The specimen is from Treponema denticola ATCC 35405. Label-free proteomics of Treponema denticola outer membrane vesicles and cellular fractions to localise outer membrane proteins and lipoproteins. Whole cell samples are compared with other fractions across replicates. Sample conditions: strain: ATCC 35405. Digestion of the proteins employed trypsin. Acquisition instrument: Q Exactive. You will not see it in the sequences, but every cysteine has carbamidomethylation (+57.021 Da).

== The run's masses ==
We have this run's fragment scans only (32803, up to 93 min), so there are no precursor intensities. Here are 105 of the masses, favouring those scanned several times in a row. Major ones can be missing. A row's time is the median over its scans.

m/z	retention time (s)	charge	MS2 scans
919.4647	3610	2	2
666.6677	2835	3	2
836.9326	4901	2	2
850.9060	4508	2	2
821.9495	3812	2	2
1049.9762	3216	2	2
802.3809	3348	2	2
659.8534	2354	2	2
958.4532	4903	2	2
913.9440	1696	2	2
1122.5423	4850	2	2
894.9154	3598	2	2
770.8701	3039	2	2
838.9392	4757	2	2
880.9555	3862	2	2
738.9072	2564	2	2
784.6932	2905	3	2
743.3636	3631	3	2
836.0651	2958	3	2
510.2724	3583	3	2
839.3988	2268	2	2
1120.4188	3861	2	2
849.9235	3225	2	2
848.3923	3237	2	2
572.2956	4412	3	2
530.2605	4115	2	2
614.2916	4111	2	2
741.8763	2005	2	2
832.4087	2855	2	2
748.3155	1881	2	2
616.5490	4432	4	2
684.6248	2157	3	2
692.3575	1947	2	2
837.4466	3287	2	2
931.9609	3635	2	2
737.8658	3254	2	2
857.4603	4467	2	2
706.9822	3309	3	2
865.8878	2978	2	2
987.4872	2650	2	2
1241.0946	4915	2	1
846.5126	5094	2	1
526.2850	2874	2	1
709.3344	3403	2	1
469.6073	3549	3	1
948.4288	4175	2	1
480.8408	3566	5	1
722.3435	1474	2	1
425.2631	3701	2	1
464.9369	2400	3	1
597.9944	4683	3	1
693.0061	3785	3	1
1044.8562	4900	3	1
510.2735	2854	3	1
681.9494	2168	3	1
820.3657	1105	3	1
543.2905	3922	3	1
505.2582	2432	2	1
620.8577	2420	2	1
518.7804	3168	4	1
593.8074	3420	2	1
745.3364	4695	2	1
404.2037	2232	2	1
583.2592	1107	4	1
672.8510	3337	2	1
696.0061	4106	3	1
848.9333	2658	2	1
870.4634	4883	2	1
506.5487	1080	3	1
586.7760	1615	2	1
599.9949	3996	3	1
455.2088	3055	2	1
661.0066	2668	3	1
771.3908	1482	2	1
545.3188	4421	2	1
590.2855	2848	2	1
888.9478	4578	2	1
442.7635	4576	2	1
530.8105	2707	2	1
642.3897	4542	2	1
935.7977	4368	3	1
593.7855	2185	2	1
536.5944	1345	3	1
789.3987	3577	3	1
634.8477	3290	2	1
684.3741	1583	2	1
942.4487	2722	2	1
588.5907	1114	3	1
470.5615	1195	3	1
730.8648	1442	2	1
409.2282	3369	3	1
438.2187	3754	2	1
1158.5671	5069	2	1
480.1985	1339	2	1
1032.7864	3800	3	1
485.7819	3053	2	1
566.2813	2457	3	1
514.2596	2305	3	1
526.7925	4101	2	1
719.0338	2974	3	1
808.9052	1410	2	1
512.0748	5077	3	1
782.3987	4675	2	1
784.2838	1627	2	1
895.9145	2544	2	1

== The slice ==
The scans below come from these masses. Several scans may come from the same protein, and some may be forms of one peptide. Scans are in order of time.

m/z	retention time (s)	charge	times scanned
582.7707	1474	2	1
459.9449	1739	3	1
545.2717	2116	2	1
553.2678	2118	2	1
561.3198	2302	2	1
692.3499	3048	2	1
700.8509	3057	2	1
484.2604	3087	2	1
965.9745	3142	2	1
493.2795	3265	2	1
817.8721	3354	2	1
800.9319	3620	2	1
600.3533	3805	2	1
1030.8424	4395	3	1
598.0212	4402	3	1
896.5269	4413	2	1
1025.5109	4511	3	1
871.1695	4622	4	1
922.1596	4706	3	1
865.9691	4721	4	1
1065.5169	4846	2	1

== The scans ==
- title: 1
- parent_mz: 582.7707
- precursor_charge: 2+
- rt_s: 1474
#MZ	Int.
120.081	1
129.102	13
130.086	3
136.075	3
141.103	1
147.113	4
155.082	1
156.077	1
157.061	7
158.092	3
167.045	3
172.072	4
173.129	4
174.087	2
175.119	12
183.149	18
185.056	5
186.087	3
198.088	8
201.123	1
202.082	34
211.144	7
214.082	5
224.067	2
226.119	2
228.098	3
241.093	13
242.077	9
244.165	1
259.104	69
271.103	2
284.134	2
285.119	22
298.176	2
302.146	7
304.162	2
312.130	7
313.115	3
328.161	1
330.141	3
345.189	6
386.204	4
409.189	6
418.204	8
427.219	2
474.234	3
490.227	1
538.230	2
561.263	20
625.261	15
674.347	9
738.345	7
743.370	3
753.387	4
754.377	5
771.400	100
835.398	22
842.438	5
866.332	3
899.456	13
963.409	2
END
Assigned peaks: 771.400 (y_7-CH4SO+), 259.104 (b_3+), 202.082 (b_2+), 835.398 (y_7+), 561.263 (y_5-CH4SO+), 183.149 (int. PL-CO), 625.261 (y_5+), 899.456 (y_9-CH4SO+), 241.093 (b_3-H2O+), 175.119 (y_1+), 674.347 (y_6-CH4SO+), 242.077 (b_3-NH3+), 418.204 (y_7++), 738.345 (y_6+), 211.144 (int. PL), 302.146 (a_4+), 312.130 (b_4-H2O+), 409.189 (y_3+), 345.189 (y_3-CH4SO+), 185.056 (b_2-NH3+), 842.438 (y_8-CH4SO+), 386.204 (y_7-CH4SO++), 172.072 (int. NG), 173.129 (int. LS-CO), 474.234 (y_4-CH4SO+), 313.115 (b_4-NH3+), 330.141 (b_4+), 158.092 (y_1-NH3+), 298.176 (int. PLS), 538.230 (y_4+), 427.219 (int. PLSE), 226.119 (int. GAP), 174.087 (a_2+), 201.123 (int. LS)
Rank 1: SNGAPLSESM[Oxidation]R
Confidence: confident
Source protein: Metalloprotease TldD/E C-terminal domain-containing protein (TDE_2405, Q73JL3)

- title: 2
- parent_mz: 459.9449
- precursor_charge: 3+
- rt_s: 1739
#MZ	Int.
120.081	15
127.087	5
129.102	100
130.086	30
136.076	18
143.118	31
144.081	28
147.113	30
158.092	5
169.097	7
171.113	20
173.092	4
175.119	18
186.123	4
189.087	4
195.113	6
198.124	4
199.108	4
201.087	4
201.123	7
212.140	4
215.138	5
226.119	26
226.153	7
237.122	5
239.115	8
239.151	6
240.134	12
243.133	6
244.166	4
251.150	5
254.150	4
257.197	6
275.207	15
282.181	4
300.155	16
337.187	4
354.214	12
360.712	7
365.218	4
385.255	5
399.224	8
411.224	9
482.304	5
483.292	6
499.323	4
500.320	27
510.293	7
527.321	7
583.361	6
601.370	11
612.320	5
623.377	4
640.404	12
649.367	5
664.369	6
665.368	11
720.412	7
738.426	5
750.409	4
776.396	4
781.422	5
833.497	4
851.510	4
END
Assigned peaks: 129.102 (y_1-H2O+), 147.113 (y_1+), 130.086 (y_1-NH3+), 500.320 (y_4+), 300.155 (int. GLE), 275.207 (y_2+), 640.404 (b_6+), 354.214 (int. PQK), 601.370 (y_5+), 411.224 (b_4-NH3+), 399.224 (int. GLEV), 510.293 (b_5-NH3+), 169.097 (b_2-NH3+), 527.321 (b_5+), 360.712 (y_6-H2O++), 720.412 (y_6-H2O+), 583.361 (y_5-H2O+), 257.197 (y_2-H2O+), 483.292 (y_4-NH3+), 385.255 (y_3-H2O+), 738.426 (y_6+), 282.181 (b_3-NH3+), 851.510 (y_7+), 186.123 (b_2+), 623.377 (b_6-NH3+), 499.323 (a_5+), 833.497 (y_7-H2O+)
Rank 1: KGLEVLHTPQKK
Confidence: confident
Source protein: Metalloprotease TldD/E C-terminal domain-containing protein (TDE_2405, Q73JL3)

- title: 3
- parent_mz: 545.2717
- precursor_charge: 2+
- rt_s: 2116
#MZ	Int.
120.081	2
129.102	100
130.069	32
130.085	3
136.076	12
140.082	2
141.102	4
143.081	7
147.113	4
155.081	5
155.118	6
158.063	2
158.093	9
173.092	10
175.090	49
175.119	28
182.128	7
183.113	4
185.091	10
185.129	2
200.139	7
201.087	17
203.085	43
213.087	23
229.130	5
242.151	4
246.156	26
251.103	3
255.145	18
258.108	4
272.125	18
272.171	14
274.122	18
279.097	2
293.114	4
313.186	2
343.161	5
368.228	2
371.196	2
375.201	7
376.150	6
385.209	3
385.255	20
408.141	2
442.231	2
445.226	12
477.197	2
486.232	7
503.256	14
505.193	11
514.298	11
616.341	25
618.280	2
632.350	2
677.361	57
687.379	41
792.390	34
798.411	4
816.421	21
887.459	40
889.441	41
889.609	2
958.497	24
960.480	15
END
Assigned peaks: 175.090 (a_2+), 203.085 (b_2+), 687.379 (y_6+), 887.459 (y_8+), 175.119 (y_1+), 246.156 (y_2+), 616.341 (y_5+), 958.497 (y_9+), 816.421 (y_7+), 272.125 (int. AAE), 274.122 (b_3+), 503.256 (y_4+), 158.093 (y_1-NH3+), 486.232 (y_4-NH3+), 375.201 (y_3+), 343.161 (int. AAEA), 229.130 (y_2-NH3+), 798.411 (y_7-H2O+), 385.209 (int. AEAL), 442.231 (int. EALQ), 371.196 (int. LQE), 313.186 (int. ALQ)
Rank 1: MAAEALQEAR
Confidence: confident
Source protein: Metalloprotease TldD/E C-terminal domain-containing protein (TDE_2405, Q73JL3)

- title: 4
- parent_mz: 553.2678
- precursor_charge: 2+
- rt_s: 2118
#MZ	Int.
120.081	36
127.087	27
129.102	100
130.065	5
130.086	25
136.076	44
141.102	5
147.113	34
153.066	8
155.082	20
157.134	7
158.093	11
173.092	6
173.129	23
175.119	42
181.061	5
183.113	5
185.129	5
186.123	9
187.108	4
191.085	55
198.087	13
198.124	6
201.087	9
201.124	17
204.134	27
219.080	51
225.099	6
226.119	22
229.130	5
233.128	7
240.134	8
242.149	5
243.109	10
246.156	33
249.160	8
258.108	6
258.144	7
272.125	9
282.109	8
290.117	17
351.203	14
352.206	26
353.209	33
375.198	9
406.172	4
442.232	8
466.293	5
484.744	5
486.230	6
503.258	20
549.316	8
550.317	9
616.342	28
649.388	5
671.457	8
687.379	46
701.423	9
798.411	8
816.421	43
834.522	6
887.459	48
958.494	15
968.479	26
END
Against scan 3, this peptide measures about 15.99 Da heavier. Recurring here: that scan's y_2+, y_3+, y_4+, y_5+, y_6+, y_7+, y_8+ and y_9+. Moved by the same mass: that scan's b_2+ to 219.080, b_3+ to 290.117.
Assigned peaks: 191.085 (a_2+), 219.080 (b_2+), 887.459 (y_8+), 687.379 (y_6+), 816.421 (y_7+), 175.119 (y_1+), 246.156 (y_2+), 616.342 (y_5+), 226.119 (b_3-CH4SO+), 155.082 (b_2-CH4SO+), 503.258 (y_4+), 290.117 (b_3+), 958.494 (y_9+), 158.093 (y_1-NH3+), 272.125 (int. AAE), 375.198 (y_3+), 798.411 (y_7-H2O+), 442.232 (int. EALQ), 486.230 (y_4-NH3+), 229.130 (y_2-NH3+)
Rank 1: M[Oxidation]AAEALQEAR
Confidence: confident
Source protein: Metalloprotease TldD/E C-terminal domain-containing protein (TDE_2405, Q73JL3)

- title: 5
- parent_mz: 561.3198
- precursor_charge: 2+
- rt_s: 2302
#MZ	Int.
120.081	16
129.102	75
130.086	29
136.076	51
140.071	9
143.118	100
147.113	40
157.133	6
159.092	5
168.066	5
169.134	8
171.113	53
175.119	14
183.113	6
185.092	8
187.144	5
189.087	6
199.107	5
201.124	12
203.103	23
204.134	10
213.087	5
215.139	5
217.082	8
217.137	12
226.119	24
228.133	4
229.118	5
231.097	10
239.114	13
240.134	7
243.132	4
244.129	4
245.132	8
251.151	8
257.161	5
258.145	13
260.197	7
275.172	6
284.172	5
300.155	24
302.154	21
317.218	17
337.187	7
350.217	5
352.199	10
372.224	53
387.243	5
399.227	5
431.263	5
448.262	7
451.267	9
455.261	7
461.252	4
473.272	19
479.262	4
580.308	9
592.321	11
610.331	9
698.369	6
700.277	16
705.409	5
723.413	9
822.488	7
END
Assigned peaks: 143.118 (a_2+), 129.102 (y_1-H2O+), 372.224 (y_3+), 171.113 (b_2+), 147.113 (y_1+), 130.086 (y_1-NH3+), 226.119 (int. PQ), 300.155 (b_3+), 473.272 (y_4+), 258.145 (y_2-NH3+), 239.114 (int. HT), 201.124 (int. EV-CO), 592.321 (y_5-H2O+), 352.199 (int. LHT), 451.267 (int. VLHT), 610.331 (y_5+), 723.413 (y_6+), 251.151 (int. LH), 822.488 (y_7+), 455.261 (y_4-H2O+), 275.172 (y_2+), 257.161 (y_2-H2O+), 350.217 (int. VLH), 199.107 (int. TP), 399.227 (b_4+), 215.139 (int. LE-CO), 229.118 (int. EV), 705.409 (y_6-H2O+), 243.132 (int. LE), 479.262 (b_9-H2O++)
Rank 1: GLEVLHTPQK
Confidence: confident
Source protein: Metalloprotease TldD/E C-terminal domain-containing protein (TDE_2405, Q73JL3)

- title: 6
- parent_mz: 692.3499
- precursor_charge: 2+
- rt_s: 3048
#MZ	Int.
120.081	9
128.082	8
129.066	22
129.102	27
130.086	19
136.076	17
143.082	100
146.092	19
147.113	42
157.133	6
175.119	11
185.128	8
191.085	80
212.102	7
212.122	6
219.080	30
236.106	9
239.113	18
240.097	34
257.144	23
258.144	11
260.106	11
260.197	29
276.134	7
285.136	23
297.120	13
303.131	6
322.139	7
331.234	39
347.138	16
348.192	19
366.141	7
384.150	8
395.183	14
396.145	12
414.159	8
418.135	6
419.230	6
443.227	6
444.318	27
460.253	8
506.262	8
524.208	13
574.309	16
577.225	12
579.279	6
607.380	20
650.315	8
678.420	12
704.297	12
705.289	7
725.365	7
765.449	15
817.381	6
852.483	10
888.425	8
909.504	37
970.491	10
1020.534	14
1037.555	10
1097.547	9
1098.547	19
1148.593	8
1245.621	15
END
Assigned peaks: 191.085 (a_2+), 147.113 (y_1+), 331.234 (y_3+), 909.504 (y_9+), 219.080 (b_2+), 260.197 (y_2+), 129.102 (y_1-H2O+), 444.318 (y_4+), 607.380 (y_5+), 348.192 (int. AYL), 130.086 (y_1-NH3+), 136.076 (Y immonium), 574.309 (y_11-H2O++), 347.138 (b_3+), 765.449 (y_7+), 1020.534 (y_10-NH3+), 678.420 (y_6+), 260.106 (int. MQ), 852.483 (y_8+), 1037.555 (y_10+), 185.128 (int. LA), 1148.593 (y_11-NH3+), 322.139 (int. SAY), 157.133 (int. LA-CO), 303.131 (int. GSSA), 419.230 (int. AYLA)
Rank 1: SMQQGSSAYLALK
Confidence: confident
Source protein: Metalloprotease TldD/E C-terminal domain-containing protein (TDE_2405, Q73JL3)

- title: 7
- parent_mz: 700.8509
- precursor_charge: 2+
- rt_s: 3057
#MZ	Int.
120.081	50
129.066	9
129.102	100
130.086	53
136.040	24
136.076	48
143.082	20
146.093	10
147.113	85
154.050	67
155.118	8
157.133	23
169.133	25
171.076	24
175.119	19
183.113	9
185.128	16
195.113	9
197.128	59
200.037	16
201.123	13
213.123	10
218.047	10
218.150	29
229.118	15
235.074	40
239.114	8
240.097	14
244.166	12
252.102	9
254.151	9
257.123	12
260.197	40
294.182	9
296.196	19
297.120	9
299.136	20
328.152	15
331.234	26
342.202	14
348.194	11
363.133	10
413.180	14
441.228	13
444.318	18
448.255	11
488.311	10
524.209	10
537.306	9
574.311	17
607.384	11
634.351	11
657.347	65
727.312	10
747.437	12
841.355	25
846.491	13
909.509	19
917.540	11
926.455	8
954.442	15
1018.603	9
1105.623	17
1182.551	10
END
Assigned peaks: 129.102 (y_1-H2O+), 147.113 (y_1+), 130.086 (y_1-NH3+), 136.076 (Y immonium), 235.074 (b_2+), 260.197 (y_2+), 331.234 (y_3+), 171.076 (b_2-CH4SO+), 299.136 (b_3-CH4SO+), 909.509 (y_9+), 444.318 (y_4+), 574.311 (y_11-H2O++), 747.437 (y_7-H2O+), 607.384 (y_5+), 348.194 (int. AYL), 363.133 (b_3+)
Rank 1: SM[Oxidation]QQGSSAYLALK via the M+1 peak
Confidence: confident
Source protein: Metalloprotease TldD/E C-terminal domain-containing protein (TDE_2405, Q73JL3)

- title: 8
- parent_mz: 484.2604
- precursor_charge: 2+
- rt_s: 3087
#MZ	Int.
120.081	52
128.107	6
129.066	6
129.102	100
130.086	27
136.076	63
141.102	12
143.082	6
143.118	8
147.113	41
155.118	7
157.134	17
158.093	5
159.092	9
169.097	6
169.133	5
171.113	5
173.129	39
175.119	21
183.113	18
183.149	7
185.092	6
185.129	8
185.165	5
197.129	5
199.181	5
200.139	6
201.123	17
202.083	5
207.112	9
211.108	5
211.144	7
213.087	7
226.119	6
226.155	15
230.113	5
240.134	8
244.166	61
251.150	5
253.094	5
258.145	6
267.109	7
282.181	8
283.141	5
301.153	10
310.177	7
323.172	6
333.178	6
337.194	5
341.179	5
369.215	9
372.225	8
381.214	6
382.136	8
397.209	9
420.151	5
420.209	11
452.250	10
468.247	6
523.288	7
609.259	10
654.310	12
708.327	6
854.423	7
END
Assigned peaks: 129.102 (y_1-H2O+), 120.081 (F immonium), 147.113 (y_1+), 173.129 (a_2+), 130.086 (y_1-NH3+), 183.113 (b_2-H2O+), 201.123 (b_2+), 654.310 (y_6+), 420.209 (y_4+), 854.423 (y_8+), 333.178 (y_3+), 258.145 (y_2-H2O+)
Rank 1: ISISFSGEK
Confidence: confident
Source protein: Metalloprotease TldD/E C-terminal domain-containing protein (TDE_2405, Q73JL3)

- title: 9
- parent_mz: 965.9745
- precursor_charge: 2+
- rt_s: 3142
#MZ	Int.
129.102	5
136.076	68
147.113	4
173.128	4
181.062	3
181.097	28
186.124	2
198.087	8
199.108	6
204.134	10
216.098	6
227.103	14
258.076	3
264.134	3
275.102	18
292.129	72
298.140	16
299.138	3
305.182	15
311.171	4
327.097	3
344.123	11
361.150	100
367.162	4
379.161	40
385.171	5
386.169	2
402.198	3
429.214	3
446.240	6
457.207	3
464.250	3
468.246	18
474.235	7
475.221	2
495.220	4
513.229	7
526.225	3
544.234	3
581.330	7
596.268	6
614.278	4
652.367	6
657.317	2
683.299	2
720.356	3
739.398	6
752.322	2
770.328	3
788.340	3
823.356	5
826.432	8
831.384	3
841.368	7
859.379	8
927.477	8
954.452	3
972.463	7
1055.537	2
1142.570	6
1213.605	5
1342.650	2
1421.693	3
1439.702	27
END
Assigned peaks: 361.150 (b_3-H2O+), 292.129 (b_2+), 136.076 (Y immonium), 379.161 (b_3+), 1439.702 (y_14+), 468.246 (y_4+), 275.102 (b_2-NH3+), 298.140 (int. PEA), 305.182 (y_3+), 227.103 (int. PE), 204.134 (y_2+), 198.087 (int. QS-H2O), 826.432 (y_8+), 927.477 (y_9+), 859.379 (b_8-NH3+), 513.229 (int. PEASQ), 581.330 (y_5+), 474.235 (b_4-H2O+), 199.108 (int. PE-CO), 216.098 (int. QS), 1142.570 (y_11+), 739.398 (y_7+), 652.367 (y_6+), 1213.605 (y_12+), 385.171 (int. PEAS), 129.102 (y_1-H2O+), 614.278 (int. PEASQT), 147.113 (y_1+), 1421.693 (y_14-H2O+), 264.134 (a_2+), 720.356 (y_14++), 186.124 (y_2-H2O+), 475.221 (b_4-NH3+), 1055.537 (y_10+), 1342.650 (y_13+)
Rank 1: YQSIPEASQTSSAIYTGK
Confidence: confident
Source protein: Metalloprotease TldD/E C-terminal domain-containing protein (TDE_2405, Q73JL3)

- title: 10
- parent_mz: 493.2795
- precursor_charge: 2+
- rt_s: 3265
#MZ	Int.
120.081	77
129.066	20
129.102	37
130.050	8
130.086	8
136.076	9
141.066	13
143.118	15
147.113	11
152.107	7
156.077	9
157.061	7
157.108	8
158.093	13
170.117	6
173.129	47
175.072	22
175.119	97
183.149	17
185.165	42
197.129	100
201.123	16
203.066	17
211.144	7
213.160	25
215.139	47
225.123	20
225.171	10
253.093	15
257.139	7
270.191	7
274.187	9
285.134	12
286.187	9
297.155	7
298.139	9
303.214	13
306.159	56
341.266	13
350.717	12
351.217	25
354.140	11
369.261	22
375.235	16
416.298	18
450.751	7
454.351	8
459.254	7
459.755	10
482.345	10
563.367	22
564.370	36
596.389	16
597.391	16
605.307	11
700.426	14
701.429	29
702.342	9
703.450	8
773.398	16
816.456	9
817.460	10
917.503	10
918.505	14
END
Assigned peaks: 175.119 (y_1+), 306.159 (y_2+), 185.165 (a_2+), 213.160 (b_2+), 773.398 (y_7+), 158.093 (y_1-NH3+), 605.307 (y_5+), 157.108 (y_1-H2O+)
Rank 1: IVAPIADMR
Confidence: tentative
Source protein: Metalloprotease TldD/E C-terminal domain-containing protein (TDE_2405, Q73JL3), if the peptide is right

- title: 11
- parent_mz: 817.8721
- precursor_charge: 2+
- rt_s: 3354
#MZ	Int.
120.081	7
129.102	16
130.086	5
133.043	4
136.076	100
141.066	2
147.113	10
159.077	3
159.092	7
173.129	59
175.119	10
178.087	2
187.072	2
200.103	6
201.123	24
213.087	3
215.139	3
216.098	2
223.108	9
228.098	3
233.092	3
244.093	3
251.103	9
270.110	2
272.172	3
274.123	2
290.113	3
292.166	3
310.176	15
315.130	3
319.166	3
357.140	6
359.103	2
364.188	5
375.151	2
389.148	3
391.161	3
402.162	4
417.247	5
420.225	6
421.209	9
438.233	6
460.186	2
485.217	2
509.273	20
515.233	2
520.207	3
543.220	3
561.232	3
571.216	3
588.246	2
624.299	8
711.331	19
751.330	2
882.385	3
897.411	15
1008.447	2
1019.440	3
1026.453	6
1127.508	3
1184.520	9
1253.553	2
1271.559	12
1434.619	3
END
Assigned peaks: 136.076 (Y immonium), 173.129 (a_2+), 201.123 (b_2+), 509.273 (y_4+), 711.331 (y_6+), 129.102 (y_1-H2O+), 897.411 (y_7+), 310.176 (y_2+), 1271.559 (y_11+), 147.113 (y_1+), 421.209 (y_3-NH3+), 251.103 (int. YS), 1184.520 (y_10+), 223.108 (int. YS-CO), 624.299 (y_5+), 159.092 (W immonium), 438.233 (y_3+), 200.103 (int. AQ), 420.225 (y_3-H2O+), 1026.453 (y_8+), 130.086 (y_1-NH3+), 364.188 (b_3+), 402.162 (int. SDAQ), 315.130 (int. DAQ), 1127.508 (y_9+), 292.166 (y_2-H2O+), 159.077 (int. GT), 233.092 (int. YS-H2O), 1434.619 (y_12+), 389.148 (int. WSD), 1008.447 (y_8-H2O+), 1253.553 (y_11-H2O+), 187.072 (int. DA), 141.066 (int. GT-H2O), 375.151 (int. SGTE), 460.186 (int. WSDA)
Rank 1: SLYSGTEWSDAQYK
Confidence: confident
Source protein: Metalloprotease TldD/E C-terminal domain-containing protein (TDE_2405, Q73JL3)

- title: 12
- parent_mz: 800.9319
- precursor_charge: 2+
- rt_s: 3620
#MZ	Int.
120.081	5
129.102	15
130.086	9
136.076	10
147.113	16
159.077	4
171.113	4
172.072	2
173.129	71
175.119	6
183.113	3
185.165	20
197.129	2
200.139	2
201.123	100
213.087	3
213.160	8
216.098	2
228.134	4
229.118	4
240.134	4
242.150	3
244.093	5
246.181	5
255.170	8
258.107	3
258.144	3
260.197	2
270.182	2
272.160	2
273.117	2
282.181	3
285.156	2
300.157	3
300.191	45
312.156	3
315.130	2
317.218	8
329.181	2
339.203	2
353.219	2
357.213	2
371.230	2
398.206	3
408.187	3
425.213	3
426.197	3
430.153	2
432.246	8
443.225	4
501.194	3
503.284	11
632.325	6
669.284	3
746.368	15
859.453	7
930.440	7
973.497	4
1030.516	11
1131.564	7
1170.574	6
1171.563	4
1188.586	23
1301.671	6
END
Assigned peaks: 201.123 (b_2+), 173.129 (a_2+), 300.191 (b_3+), 1188.586 (y_12+), 185.165 (int. IV-CO), 147.113 (y_1+), 746.368 (y_7+), 129.102 (y_1-H2O+), 503.284 (y_5+), 1030.516 (y_10+), 130.086 (y_1-NH3+), 432.246 (y_4+), 213.160 (int. IV), 317.218 (y_3+), 859.453 (y_8+), 1131.564 (y_11+), 1170.574 (y_12-H2O+), 1301.671 (y_13+), 632.325 (y_6+), 244.093 (int. NE), 246.181 (y_2+), 159.077 (int. GT), 973.497 (y_9+), 1171.563 (y_12-NH3+), 228.134 (int. NL), 171.113 (int. IG), 183.113 (b_2-H2O+), 282.181 (b_3-H2O+), 258.107 (int. ADA), 285.156 (int. GNL), 315.130 (int. NEA), 272.160 (int. IGT), 273.117 (int. TGN), 270.182 (int. VIG), 200.139 (int. NL-CO), 329.181 (int. IGTG), 172.072 (int. GN), 371.230 (int. VIGT), 216.098 (int. GTG)
Rank 1: SIVIGTGNLNEADAVK
Confidence: confident
Source protein: Metalloprotease TldD/E C-terminal domain-containing protein (TDE_2405, Q73JL3)

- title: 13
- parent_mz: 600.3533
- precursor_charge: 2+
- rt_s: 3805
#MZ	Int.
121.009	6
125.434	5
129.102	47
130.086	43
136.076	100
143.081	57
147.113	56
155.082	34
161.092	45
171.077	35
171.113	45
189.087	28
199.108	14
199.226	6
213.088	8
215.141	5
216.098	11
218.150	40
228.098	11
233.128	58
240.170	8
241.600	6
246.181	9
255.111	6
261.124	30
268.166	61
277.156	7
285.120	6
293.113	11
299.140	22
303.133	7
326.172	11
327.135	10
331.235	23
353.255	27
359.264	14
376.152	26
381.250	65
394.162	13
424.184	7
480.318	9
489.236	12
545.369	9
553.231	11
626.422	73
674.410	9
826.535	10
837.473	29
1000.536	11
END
Assigned peaks: 626.422 (y_6+), 381.250 (int. LPGI), 268.166 (int. LPG), 147.113 (y_1+), 129.102 (y_1-H2O+), 161.092 (a_2+), 130.086 (y_1-NH3+), 171.077 (b_2-H2O+), 189.087 (b_2+), 359.264 (y_3+), 216.098 (int. TGG), 228.098 (b_3-H2O+), 826.535 (y_8+), 246.181 (y_2+), 480.318 (int. PGILV), 303.133 (b_4+), 285.120 (b_4-H2O+)
Rank 1: STGGASLPGILVK
Confidence: confident
Source protein: Metalloprotease TldD/E C-terminal domain-containing protein (TDE_2405, Q73JL3)
Probable second peptide in the scan: TPYYETLLAK (2+, m/z 599.82): 199.108 (b_2+), 218.150 (y_2+), 331.235 (y_3+), 545.369 (y_5+), 674.410 (y_6+), 837.473 (y_7+), 1000.536 (y_8+)

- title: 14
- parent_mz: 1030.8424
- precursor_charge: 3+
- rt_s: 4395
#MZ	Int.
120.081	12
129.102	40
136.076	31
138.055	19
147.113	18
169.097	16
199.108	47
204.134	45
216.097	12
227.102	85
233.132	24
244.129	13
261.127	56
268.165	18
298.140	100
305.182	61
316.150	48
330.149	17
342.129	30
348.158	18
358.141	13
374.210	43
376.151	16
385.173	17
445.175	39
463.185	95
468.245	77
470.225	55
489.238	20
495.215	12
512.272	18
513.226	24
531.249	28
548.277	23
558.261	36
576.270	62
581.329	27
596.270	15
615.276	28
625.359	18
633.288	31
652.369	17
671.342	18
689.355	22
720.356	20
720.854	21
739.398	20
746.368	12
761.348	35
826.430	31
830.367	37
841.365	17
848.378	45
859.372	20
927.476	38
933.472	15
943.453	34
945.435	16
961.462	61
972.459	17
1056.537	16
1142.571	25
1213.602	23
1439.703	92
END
Assigned peaks: 298.140 (b_3-H2O+), 463.185 (b_4+), 1439.703 (y_14+), 227.102 (int. PE), 468.245 (y_4+), 576.270 (b_5+), 305.182 (y_3+), 261.127 (int. IM[Oxidation]), 470.225 (int. PEDK), 316.150 (b_3+), 199.108 (int. PE-CO), 204.134 (y_2+), 374.210 (int. IM[Oxidation]L), 129.102 (y_1-H2O+), 445.175 (b_4-H2O+), 927.476 (y_9+), 558.261 (b_5-H2O+), 761.348 (int. PEDKYQ), 826.430 (y_8+), 633.288 (int. PEDKY), 136.076 (Y immonium), 342.129 (int. PED), 581.329 (y_5+), 1142.571 (y_11+), 233.132 (int. IM[Oxidation]-CO), 548.277 (a_5+), 1213.602 (y_12+), 689.355 (b_6+), 720.854 (y_14++ isotope), 739.398 (y_7+), 720.356 (y_14++), 147.113 (y_1+), 625.359 (b_6-CH4SO+), 671.342 (b_6-H2O+), 512.272 (b_5-CH4SO+), 348.158 (int. SIM[Oxidation]), 652.369 (y_6+), 385.173 (int. PEAS), 330.149 (int. SIM[Oxidation]-H2O), 244.129 (int. DK), 216.097 (int. QS)
Rank 1: DSIM[Oxidation]LLPEDKYQSIPEASQTSSAIYTGK via the M+2 peak
Confidence: confident
Source protein: Metalloprotease TldD/E C-terminal domain-containing protein (TDE_2405, Q73JL3)

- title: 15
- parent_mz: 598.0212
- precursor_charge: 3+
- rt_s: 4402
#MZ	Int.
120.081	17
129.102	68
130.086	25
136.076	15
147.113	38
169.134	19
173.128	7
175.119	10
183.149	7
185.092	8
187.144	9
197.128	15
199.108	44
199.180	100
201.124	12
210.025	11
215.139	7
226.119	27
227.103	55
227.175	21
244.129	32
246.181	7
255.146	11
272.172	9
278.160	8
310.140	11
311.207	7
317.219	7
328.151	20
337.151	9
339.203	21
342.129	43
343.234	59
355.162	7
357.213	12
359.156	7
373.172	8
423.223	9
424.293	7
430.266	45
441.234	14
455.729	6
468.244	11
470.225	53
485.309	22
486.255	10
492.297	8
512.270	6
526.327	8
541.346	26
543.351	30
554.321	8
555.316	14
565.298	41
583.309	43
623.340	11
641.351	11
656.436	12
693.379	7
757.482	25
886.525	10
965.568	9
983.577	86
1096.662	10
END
Assigned peaks: 199.180 (a_2+), 983.577 (y_9+), 129.102 (y_1-H2O+), 343.234 (y_3+), 470.225 (int. PEDK), 430.266 (y_4+), 342.129 (int. PED), 583.309 (int. PEDKI), 147.113 (y_1+), 543.351 (y_5+), 757.482 (y_7+), 130.086 (y_1-NH3+), 227.175 (b_2+), 328.151 (int. PET), 441.234 (int. IPET), 357.213 (int. DKI), 656.436 (y_6+), 310.140 (int. PET-H2O), 641.351 (int. PETILS), 1096.662 (y_10+), 886.525 (y_8+), 486.255 (int. EDKI), 965.568 (y_9-H2O+), 526.327 (y_5-NH3+), 554.321 (int. PETIL), 373.172 (int. EDK), 492.297 (y_9++), 355.162 (int. EDK-H2O), 246.181 (y_2+)
Rank 1: LLPEDKIPETILSPVK
Confidence: confident
Source protein: Metalloprotease TldD/E C-terminal domain-containing protein (TDE_2405, Q73JL3)

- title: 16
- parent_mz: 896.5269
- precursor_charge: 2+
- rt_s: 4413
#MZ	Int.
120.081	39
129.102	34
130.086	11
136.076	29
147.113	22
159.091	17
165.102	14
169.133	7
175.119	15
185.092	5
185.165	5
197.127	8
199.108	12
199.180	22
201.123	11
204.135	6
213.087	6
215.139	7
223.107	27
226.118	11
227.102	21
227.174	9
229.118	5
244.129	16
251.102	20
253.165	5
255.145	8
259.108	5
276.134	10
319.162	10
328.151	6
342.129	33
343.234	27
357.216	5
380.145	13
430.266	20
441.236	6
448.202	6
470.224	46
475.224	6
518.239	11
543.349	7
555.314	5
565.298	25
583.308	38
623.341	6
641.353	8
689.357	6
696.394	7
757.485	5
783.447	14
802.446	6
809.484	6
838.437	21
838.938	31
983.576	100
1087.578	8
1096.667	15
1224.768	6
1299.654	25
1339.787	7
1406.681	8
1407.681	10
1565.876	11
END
Same neutral mass as scan 15, in a different charge state and at about the same time. Shared peaks include scan 15's b_2+, y_1+, y_3+, y_4+, y_5+, y_7+, y_9+ and y_10+.
Assigned peaks: 983.576 (y_9+), 470.224 (int. PEDK), 583.308 (int. PEDKI), 129.102 (y_1-H2O+), 342.129 (int. PED), 343.234 (y_3+), 147.113 (y_1+), 199.180 (a_2+), 430.266 (y_4+), 1096.667 (y_10+), 783.447 (y_14++), 1565.876 (y_14+), 130.086 (y_1-NH3+), 227.174 (b_2+), 641.353 (int. PETILS), 543.349 (y_5+), 1339.787 (y_12+), 696.394 (b_6+), 328.151 (int. PET), 441.236 (int. IPET), 1224.768 (y_11+), 809.484 (b_7+), 757.485 (y_7+), 357.216 (int. DKI)
Rank 1: LLPEDKIPETILSPVK
Confidence: confident
Source protein: Metalloprotease TldD/E C-terminal domain-containing protein (TDE_2405, Q73JL3)

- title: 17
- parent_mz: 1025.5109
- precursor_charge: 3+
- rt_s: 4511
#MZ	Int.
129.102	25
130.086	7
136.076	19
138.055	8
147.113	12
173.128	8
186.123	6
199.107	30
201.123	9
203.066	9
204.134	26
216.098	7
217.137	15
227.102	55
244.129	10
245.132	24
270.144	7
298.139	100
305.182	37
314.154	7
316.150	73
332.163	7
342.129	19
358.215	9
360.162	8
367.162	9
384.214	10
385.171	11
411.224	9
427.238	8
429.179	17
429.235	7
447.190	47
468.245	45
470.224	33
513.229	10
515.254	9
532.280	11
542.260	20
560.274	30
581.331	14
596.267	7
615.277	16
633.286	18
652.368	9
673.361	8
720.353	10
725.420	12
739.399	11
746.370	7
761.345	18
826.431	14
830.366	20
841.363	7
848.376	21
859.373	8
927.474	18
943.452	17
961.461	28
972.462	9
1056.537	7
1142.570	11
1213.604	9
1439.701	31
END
Assigned peaks: 298.139 (b_3-H2O+), 316.150 (b_3+), 227.102 (int. PE), 447.190 (b_4+), 468.245 (y_4+), 305.182 (y_3+), 470.224 (int. PEDK), 1439.701 (y_14+), 199.107 (int. PE-CO), 560.274 (b_5+), 204.134 (y_2+), 129.102 (y_1-H2O+), 245.132 (int. IM), 542.260 (b_5-H2O+), 136.076 (Y immonium), 342.129 (int. PED), 927.474 (y_9+), 633.286 (int. PEDKY), 761.345 (int. PEDKYQ), 429.179 (b_4-H2O+), 217.137 (int. IM-CO), 826.431 (y_8+), 581.331 (y_5+), 147.113 (y_1+), 385.171 (int. PEAS), 739.399 (y_7+), 532.280 (a_5+), 1142.570 (b_10+), 513.229 (int. PEASQ), 720.353 (y_14++), 244.129 (int. DK), 1213.604 (y_12+), 358.215 (int. IML), 411.224 (int. IPEA), 652.368 (y_6+), 201.123 (int. SI), 203.066 (b_2+), 173.128 (int. SI-CO), 673.361 (b_6+), 130.086 (y_1-NH3+), 332.163 (int. SIM), 314.154 (int. SIM-H2O), 216.098 (int. QS), 186.123 (y_2-H2O+)
Rank 1: DSIMLLPEDKYQSIPEASQTSSAIYTGK via the M+2 peak
Confidence: confident
Source protein: Metalloprotease TldD/E C-terminal domain-containing protein (TDE_2405, Q73JL3)

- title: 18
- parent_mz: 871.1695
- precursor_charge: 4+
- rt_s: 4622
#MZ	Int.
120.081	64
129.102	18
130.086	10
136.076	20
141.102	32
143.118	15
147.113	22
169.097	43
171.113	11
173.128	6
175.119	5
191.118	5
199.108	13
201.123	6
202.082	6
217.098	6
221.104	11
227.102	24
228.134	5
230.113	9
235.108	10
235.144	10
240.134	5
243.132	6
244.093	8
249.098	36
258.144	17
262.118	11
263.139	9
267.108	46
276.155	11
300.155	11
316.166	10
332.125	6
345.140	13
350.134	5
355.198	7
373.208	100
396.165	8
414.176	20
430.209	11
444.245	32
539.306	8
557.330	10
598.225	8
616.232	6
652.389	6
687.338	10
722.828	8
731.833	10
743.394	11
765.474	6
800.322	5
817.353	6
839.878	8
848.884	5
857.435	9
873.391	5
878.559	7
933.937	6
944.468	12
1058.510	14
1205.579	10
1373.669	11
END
Assigned peaks: 373.208 (y_3+), 120.081 (F immonium), 267.108 (b_2+), 169.097 (int. PA), 249.098 (b_2-H2O+), 444.245 (y_4+), 141.102 (int. PA-CO), 227.102 (int. EP), 147.113 (y_1+), 414.176 (b_3+), 129.102 (y_1-H2O+), 258.144 (y_2-H2O+), 143.118 (int. LG-CO), 1058.510 (y_10+), 345.140 (int. TQD), 199.108 (int. EP-CO), 944.468 (y_9+), 1373.669 (y_13+), 300.155 (int. GLE), 171.113 (int. LG), 276.155 (y_2+), 430.209 (int. PAFN), 262.118 (int. FN), 743.394 (y_7+), 731.833 (b_12++), 235.108 (int. FS), 316.166 (int. PAF), 557.330 (y_5+), 1205.579 (y_11+), 687.338 (y_13++), 130.086 (y_1-NH3+), 230.113 (int. TQ), 857.435 (y_8+), 244.093 (int. QD), 722.828 (b_12-H2O++), 839.878 (b_14-H2O++), 396.165 (b_3-H2O+), 598.225 (b_5-H2O+), 355.198 (y_3-H2O+), 243.132 (int. LE), 217.098 (int. FS-H2O), 202.082 (int. NS), 616.232 (b_5+), 332.125 (int. FSD-H2O), 201.123 (int. SL), 173.128 (int. SL-CO), 933.937 (b_16++), 350.134 (int. FSD), 848.884 (b_14++), 873.391 (b_7-H2O+), 228.134 (int. NL)
Rank 1: EHFSDKFNLTQDFSLGLEPAFNSNGELAPEK
Confidence: confident
Source protein: Metalloprotease TldD/E C-terminal domain-containing protein (TDE_2405, Q73JL3)

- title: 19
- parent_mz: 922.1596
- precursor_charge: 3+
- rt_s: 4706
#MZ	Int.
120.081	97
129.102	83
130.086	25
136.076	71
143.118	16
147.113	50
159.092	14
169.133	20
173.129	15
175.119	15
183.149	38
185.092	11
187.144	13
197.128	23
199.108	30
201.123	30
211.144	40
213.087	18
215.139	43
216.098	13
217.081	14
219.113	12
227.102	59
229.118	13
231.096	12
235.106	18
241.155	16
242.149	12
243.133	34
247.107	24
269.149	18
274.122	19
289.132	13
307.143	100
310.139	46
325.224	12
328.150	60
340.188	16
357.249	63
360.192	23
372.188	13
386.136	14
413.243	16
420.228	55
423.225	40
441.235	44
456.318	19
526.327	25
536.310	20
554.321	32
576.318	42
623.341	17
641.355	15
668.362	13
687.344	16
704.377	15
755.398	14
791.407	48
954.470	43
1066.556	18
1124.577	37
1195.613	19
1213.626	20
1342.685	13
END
Assigned peaks: 307.143 (y_2+), 120.081 (F immonium), 129.102 (y_1-H2O+), 136.076 (Y immonium), 328.150 (int. PET), 227.102 (int. PE), 420.228 (y_3+), 147.113 (y_1+), 791.407 (y_7+), 310.139 (int. PET-H2O), 441.235 (b_4+), 954.470 (y_8+), 215.139 (int. TI), 576.318 (y_5+), 423.225 (b_4-H2O+), 211.144 (b_2+), 183.149 (a_2+), 1124.577 (y_10+), 554.321 (b_5+), 201.123 (int. LS), 199.108 (int. PE-CO), 526.327 (a_5+), 130.086 (y_1-NH3+), 197.128 (int. PV), 536.310 (b_5-H2O+), 169.133 (int. PV-CO), 1195.613 (y_11+), 274.122 (int. IC), 213.087 (int. ET-H2O), 687.344 (y_6-NH3+), 413.243 (a_4+), 340.188 (b_3+), 704.377 (y_6+), 641.355 (int. PETILS), 173.129 (int. LS-CO), 372.188 (int. SQGV), 1342.685 (y_12+), 229.118 (int. DL), 216.098 (int. SQ), 289.132 (y_2-H2O+), 187.144 (int. TI-CO), 668.362 (int. PVKDLD), 242.149 (int. AGL), 325.224 (int. PVK), 219.113 (int. FA), 231.096 (int. ET), 185.092 (int. SP)
Rank 1: IPETILSPVKDLDFAGLYSQGVICK via the M+1 peak
Confidence: confident
Source protein: Metalloprotease TldD/E C-terminal domain-containing protein (TDE_2405, Q73JL3)

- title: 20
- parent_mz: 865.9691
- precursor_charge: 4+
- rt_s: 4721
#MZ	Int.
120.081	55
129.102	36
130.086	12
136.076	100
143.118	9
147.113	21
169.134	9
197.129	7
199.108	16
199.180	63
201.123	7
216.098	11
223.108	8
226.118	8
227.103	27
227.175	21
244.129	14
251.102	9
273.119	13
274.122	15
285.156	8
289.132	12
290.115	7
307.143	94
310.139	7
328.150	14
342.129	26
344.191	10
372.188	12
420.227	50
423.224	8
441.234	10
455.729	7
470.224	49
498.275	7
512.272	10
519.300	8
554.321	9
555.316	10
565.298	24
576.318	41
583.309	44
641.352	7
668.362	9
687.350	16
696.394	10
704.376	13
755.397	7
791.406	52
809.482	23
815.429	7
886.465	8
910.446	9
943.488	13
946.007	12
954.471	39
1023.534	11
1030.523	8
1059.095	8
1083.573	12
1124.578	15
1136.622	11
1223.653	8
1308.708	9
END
Assigned peaks: 136.076 (Y immonium), 307.143 (y_2+), 199.180 (a_2+), 120.081 (F immonium), 791.406 (y_7+), 420.227 (y_3+), 470.224 (int. PEDK), 583.309 (int. PEDKI), 576.318 (y_5+), 954.471 (y_8+), 129.102 (y_1-H2O+), 227.103 (int. PE), 342.129 (int. PED), 809.482 (b_7+), 147.113 (y_1+), 227.175 (b_2+), 687.350 (y_6-NH3+), 199.108 (int. PE-CO), 274.122 (int. IC), 1124.578 (y_10+), 328.150 (int. PET), 244.129 (int. DK), 704.376 (y_6+), 273.119 (int. SQG), 372.188 (int. SQGV), 289.132 (y_2-H2O+), 130.086 (y_1-NH3+), 216.098 (int. SQ), 1136.622 (b_10+), 441.234 (int. IPET), 696.394 (b_6+), 668.362 (int. PVKDLD), 169.134 (int. PV-CO), 251.102 (int. YS), 554.321 (int. PETIL), 223.108 (int. YS-CO), 1059.095 (b_19++), 285.156 (int. QGV), 519.300 (y_4+), 290.115 (y_2-NH3+), 310.139 (int. PET-H2O), 197.129 (int. PV), 201.123 (int. LS), 641.352 (int. PETILS)
Rank 1: LLPEDKIPETILSPVKDLDFAGLYSQGVICK via the M+2 peak
Confidence: fairly confident
Source protein: Metalloprotease TldD/E C-terminal domain-containing protein (TDE_2405, Q73JL3)

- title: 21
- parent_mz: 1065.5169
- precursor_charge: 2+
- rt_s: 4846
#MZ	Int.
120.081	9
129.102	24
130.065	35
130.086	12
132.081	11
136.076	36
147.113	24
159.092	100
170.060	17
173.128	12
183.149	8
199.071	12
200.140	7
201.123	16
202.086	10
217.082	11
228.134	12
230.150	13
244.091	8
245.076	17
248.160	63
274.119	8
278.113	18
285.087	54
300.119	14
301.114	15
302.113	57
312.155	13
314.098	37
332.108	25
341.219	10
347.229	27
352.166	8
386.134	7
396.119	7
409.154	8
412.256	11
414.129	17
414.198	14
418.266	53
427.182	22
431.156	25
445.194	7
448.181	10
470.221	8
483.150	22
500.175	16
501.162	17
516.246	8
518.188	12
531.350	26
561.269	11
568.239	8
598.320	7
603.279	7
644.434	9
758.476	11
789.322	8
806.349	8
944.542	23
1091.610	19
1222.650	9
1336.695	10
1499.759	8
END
Assigned peaks: 159.092 (W immonium), 248.160 (y_2+), 302.113 (b_2+), 418.266 (y_4+), 314.098 (int. DES-H2O), 136.076 (Y immonium), 347.229 (y_3+), 531.350 (y_5+), 332.108 (int. DES), 431.156 (b_3+), 147.113 (y_1+), 129.102 (y_1-H2O+), 944.542 (y_9+), 1091.610 (y_10+), 278.113 (int. YN), 245.076 (int. DE), 500.175 (b_4-H2O+), 201.123 (int. SL), 301.114 (int. GEN), 414.198 (int. GENL), 230.150 (y_2-H2O+), 199.071 (int. ES-H2O), 173.128 (int. SL-CO), 518.188 (b_4+), 130.086 (y_1-NH3+), 228.134 (int. NL), 217.082 (int. ES), 758.476 (y_7+), 412.256 (int. NLLA), 341.219 (int. NLL), 448.181 (int. FGEN), 1336.695 (y_12+), 120.081 (F immonium), 1222.650 (y_11+), 644.434 (y_6+), 244.091 (int. EN), 1499.759 (y_13+), 409.154 (int. YNM), 274.119 (a_2+), 200.140 (int. NL-CO), 445.194 (int. DESL)
Rank 1: WDESLYNMFGENLLAVTK
Confidence: confident
Source protein: Metalloprotease TldD/E C-terminal domain-containing protein (TDE_2405, Q73JL3)

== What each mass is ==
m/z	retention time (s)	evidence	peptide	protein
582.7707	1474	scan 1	SNGAPLSESM[Oxidation]R	Metalloprotease TldD/E C-terminal domain-containing protein (Q73JL3)
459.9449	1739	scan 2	KGLEVLHTPQKK	Metalloprotease TldD/E C-terminal domain-containing protein (Q73JL3)
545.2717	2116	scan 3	MAAEALQEAR	Metalloprotease TldD/E C-terminal domain-containing protein (Q73JL3)
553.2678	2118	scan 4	M[Oxidation]AAEALQEAR	Metalloprotease TldD/E C-terminal domain-containing protein (Q73JL3)
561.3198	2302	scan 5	GLEVLHTPQK	Metalloprotease TldD/E C-terminal domain-containing protein (Q73JL3)
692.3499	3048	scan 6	SMQQGSSAYLALK	Metalloprotease TldD/E C-terminal domain-containing protein (Q73JL3)
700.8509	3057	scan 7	SM[Oxidation]QQGSSAYLALK via the M+1 peak	Metalloprotease TldD/E C-terminal domain-containing protein (Q73JL3)
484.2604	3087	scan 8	ISISFSGEK	Metalloprotease TldD/E C-terminal domain-containing protein (Q73JL3)
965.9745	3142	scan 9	YQSIPEASQTSSAIYTGK	Metalloprotease TldD/E C-terminal domain-containing protein (Q73JL3)
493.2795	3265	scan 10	IVAPIADMR (uncertain)	Metalloprotease TldD/E C-terminal domain-containing protein (Q73JL3), if the peptide is right
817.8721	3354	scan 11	SLYSGTEWSDAQYK	Metalloprotease TldD/E C-terminal domain-containing protein (Q73JL3)
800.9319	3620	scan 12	SIVIGTGNLNEADAVK	Metalloprotease TldD/E C-terminal domain-containing protein (Q73JL3)
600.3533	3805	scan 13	STGGASLPGILVK	Metalloprotease TldD/E C-terminal domain-containing protein (Q73JL3)
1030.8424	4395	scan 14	DSIM[Oxidation]LLPEDKYQSIPEASQTSSAIYTGK via the M+2 peak	Metalloprotease TldD/E C-terminal domain-containing protein (Q73JL3)
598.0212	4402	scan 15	LLPEDKIPETILSPVK	Metalloprotease TldD/E C-terminal domain-containing protein (Q73JL3)
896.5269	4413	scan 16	LLPEDKIPETILSPVK	Metalloprotease TldD/E C-terminal domain-containing protein (Q73JL3)
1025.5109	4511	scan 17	DSIMLLPEDKYQSIPEASQTSSAIYTGK via the M+2 peak	Metalloprotease TldD/E C-terminal domain-containing protein (Q73JL3)
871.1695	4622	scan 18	EHFSDKFNLTQDFSLGLEPAFNSNGELAPEK	Metalloprotease TldD/E C-terminal domain-containing protein (Q73JL3)
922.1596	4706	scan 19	IPETILSPVKDLDFAGLYSQGVICK via the M+1 peak	Metalloprotease TldD/E C-terminal domain-containing protein (Q73JL3)
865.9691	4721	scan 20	LLPEDKIPETILSPVKDLDFAGLYSQGVICK via the M+2 peak	Metalloprotease TldD/E C-terminal domain-containing protein (Q73JL3)
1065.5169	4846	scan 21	WDESLYNMFGENLLAVTK	Metalloprotease TldD/E C-terminal domain-containing protein (Q73JL3)

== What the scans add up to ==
- Scans 1, 2, 3, 4, 5, 6, 7, 8, 9, 11, 12, 13, 14, 15, 16, 17, 18, 19, 20 and 21: 16 peptides of Metalloprotease TldD/E C-terminal domain-containing protein (TDE_2405, Q73JL3). These scans cover residues 26-34, 83-151, 184-197, 205-216, 247-259, 263-293, 319-345, 394-411 and 426-438 of its 444 residues. Scan 10 may belong here too.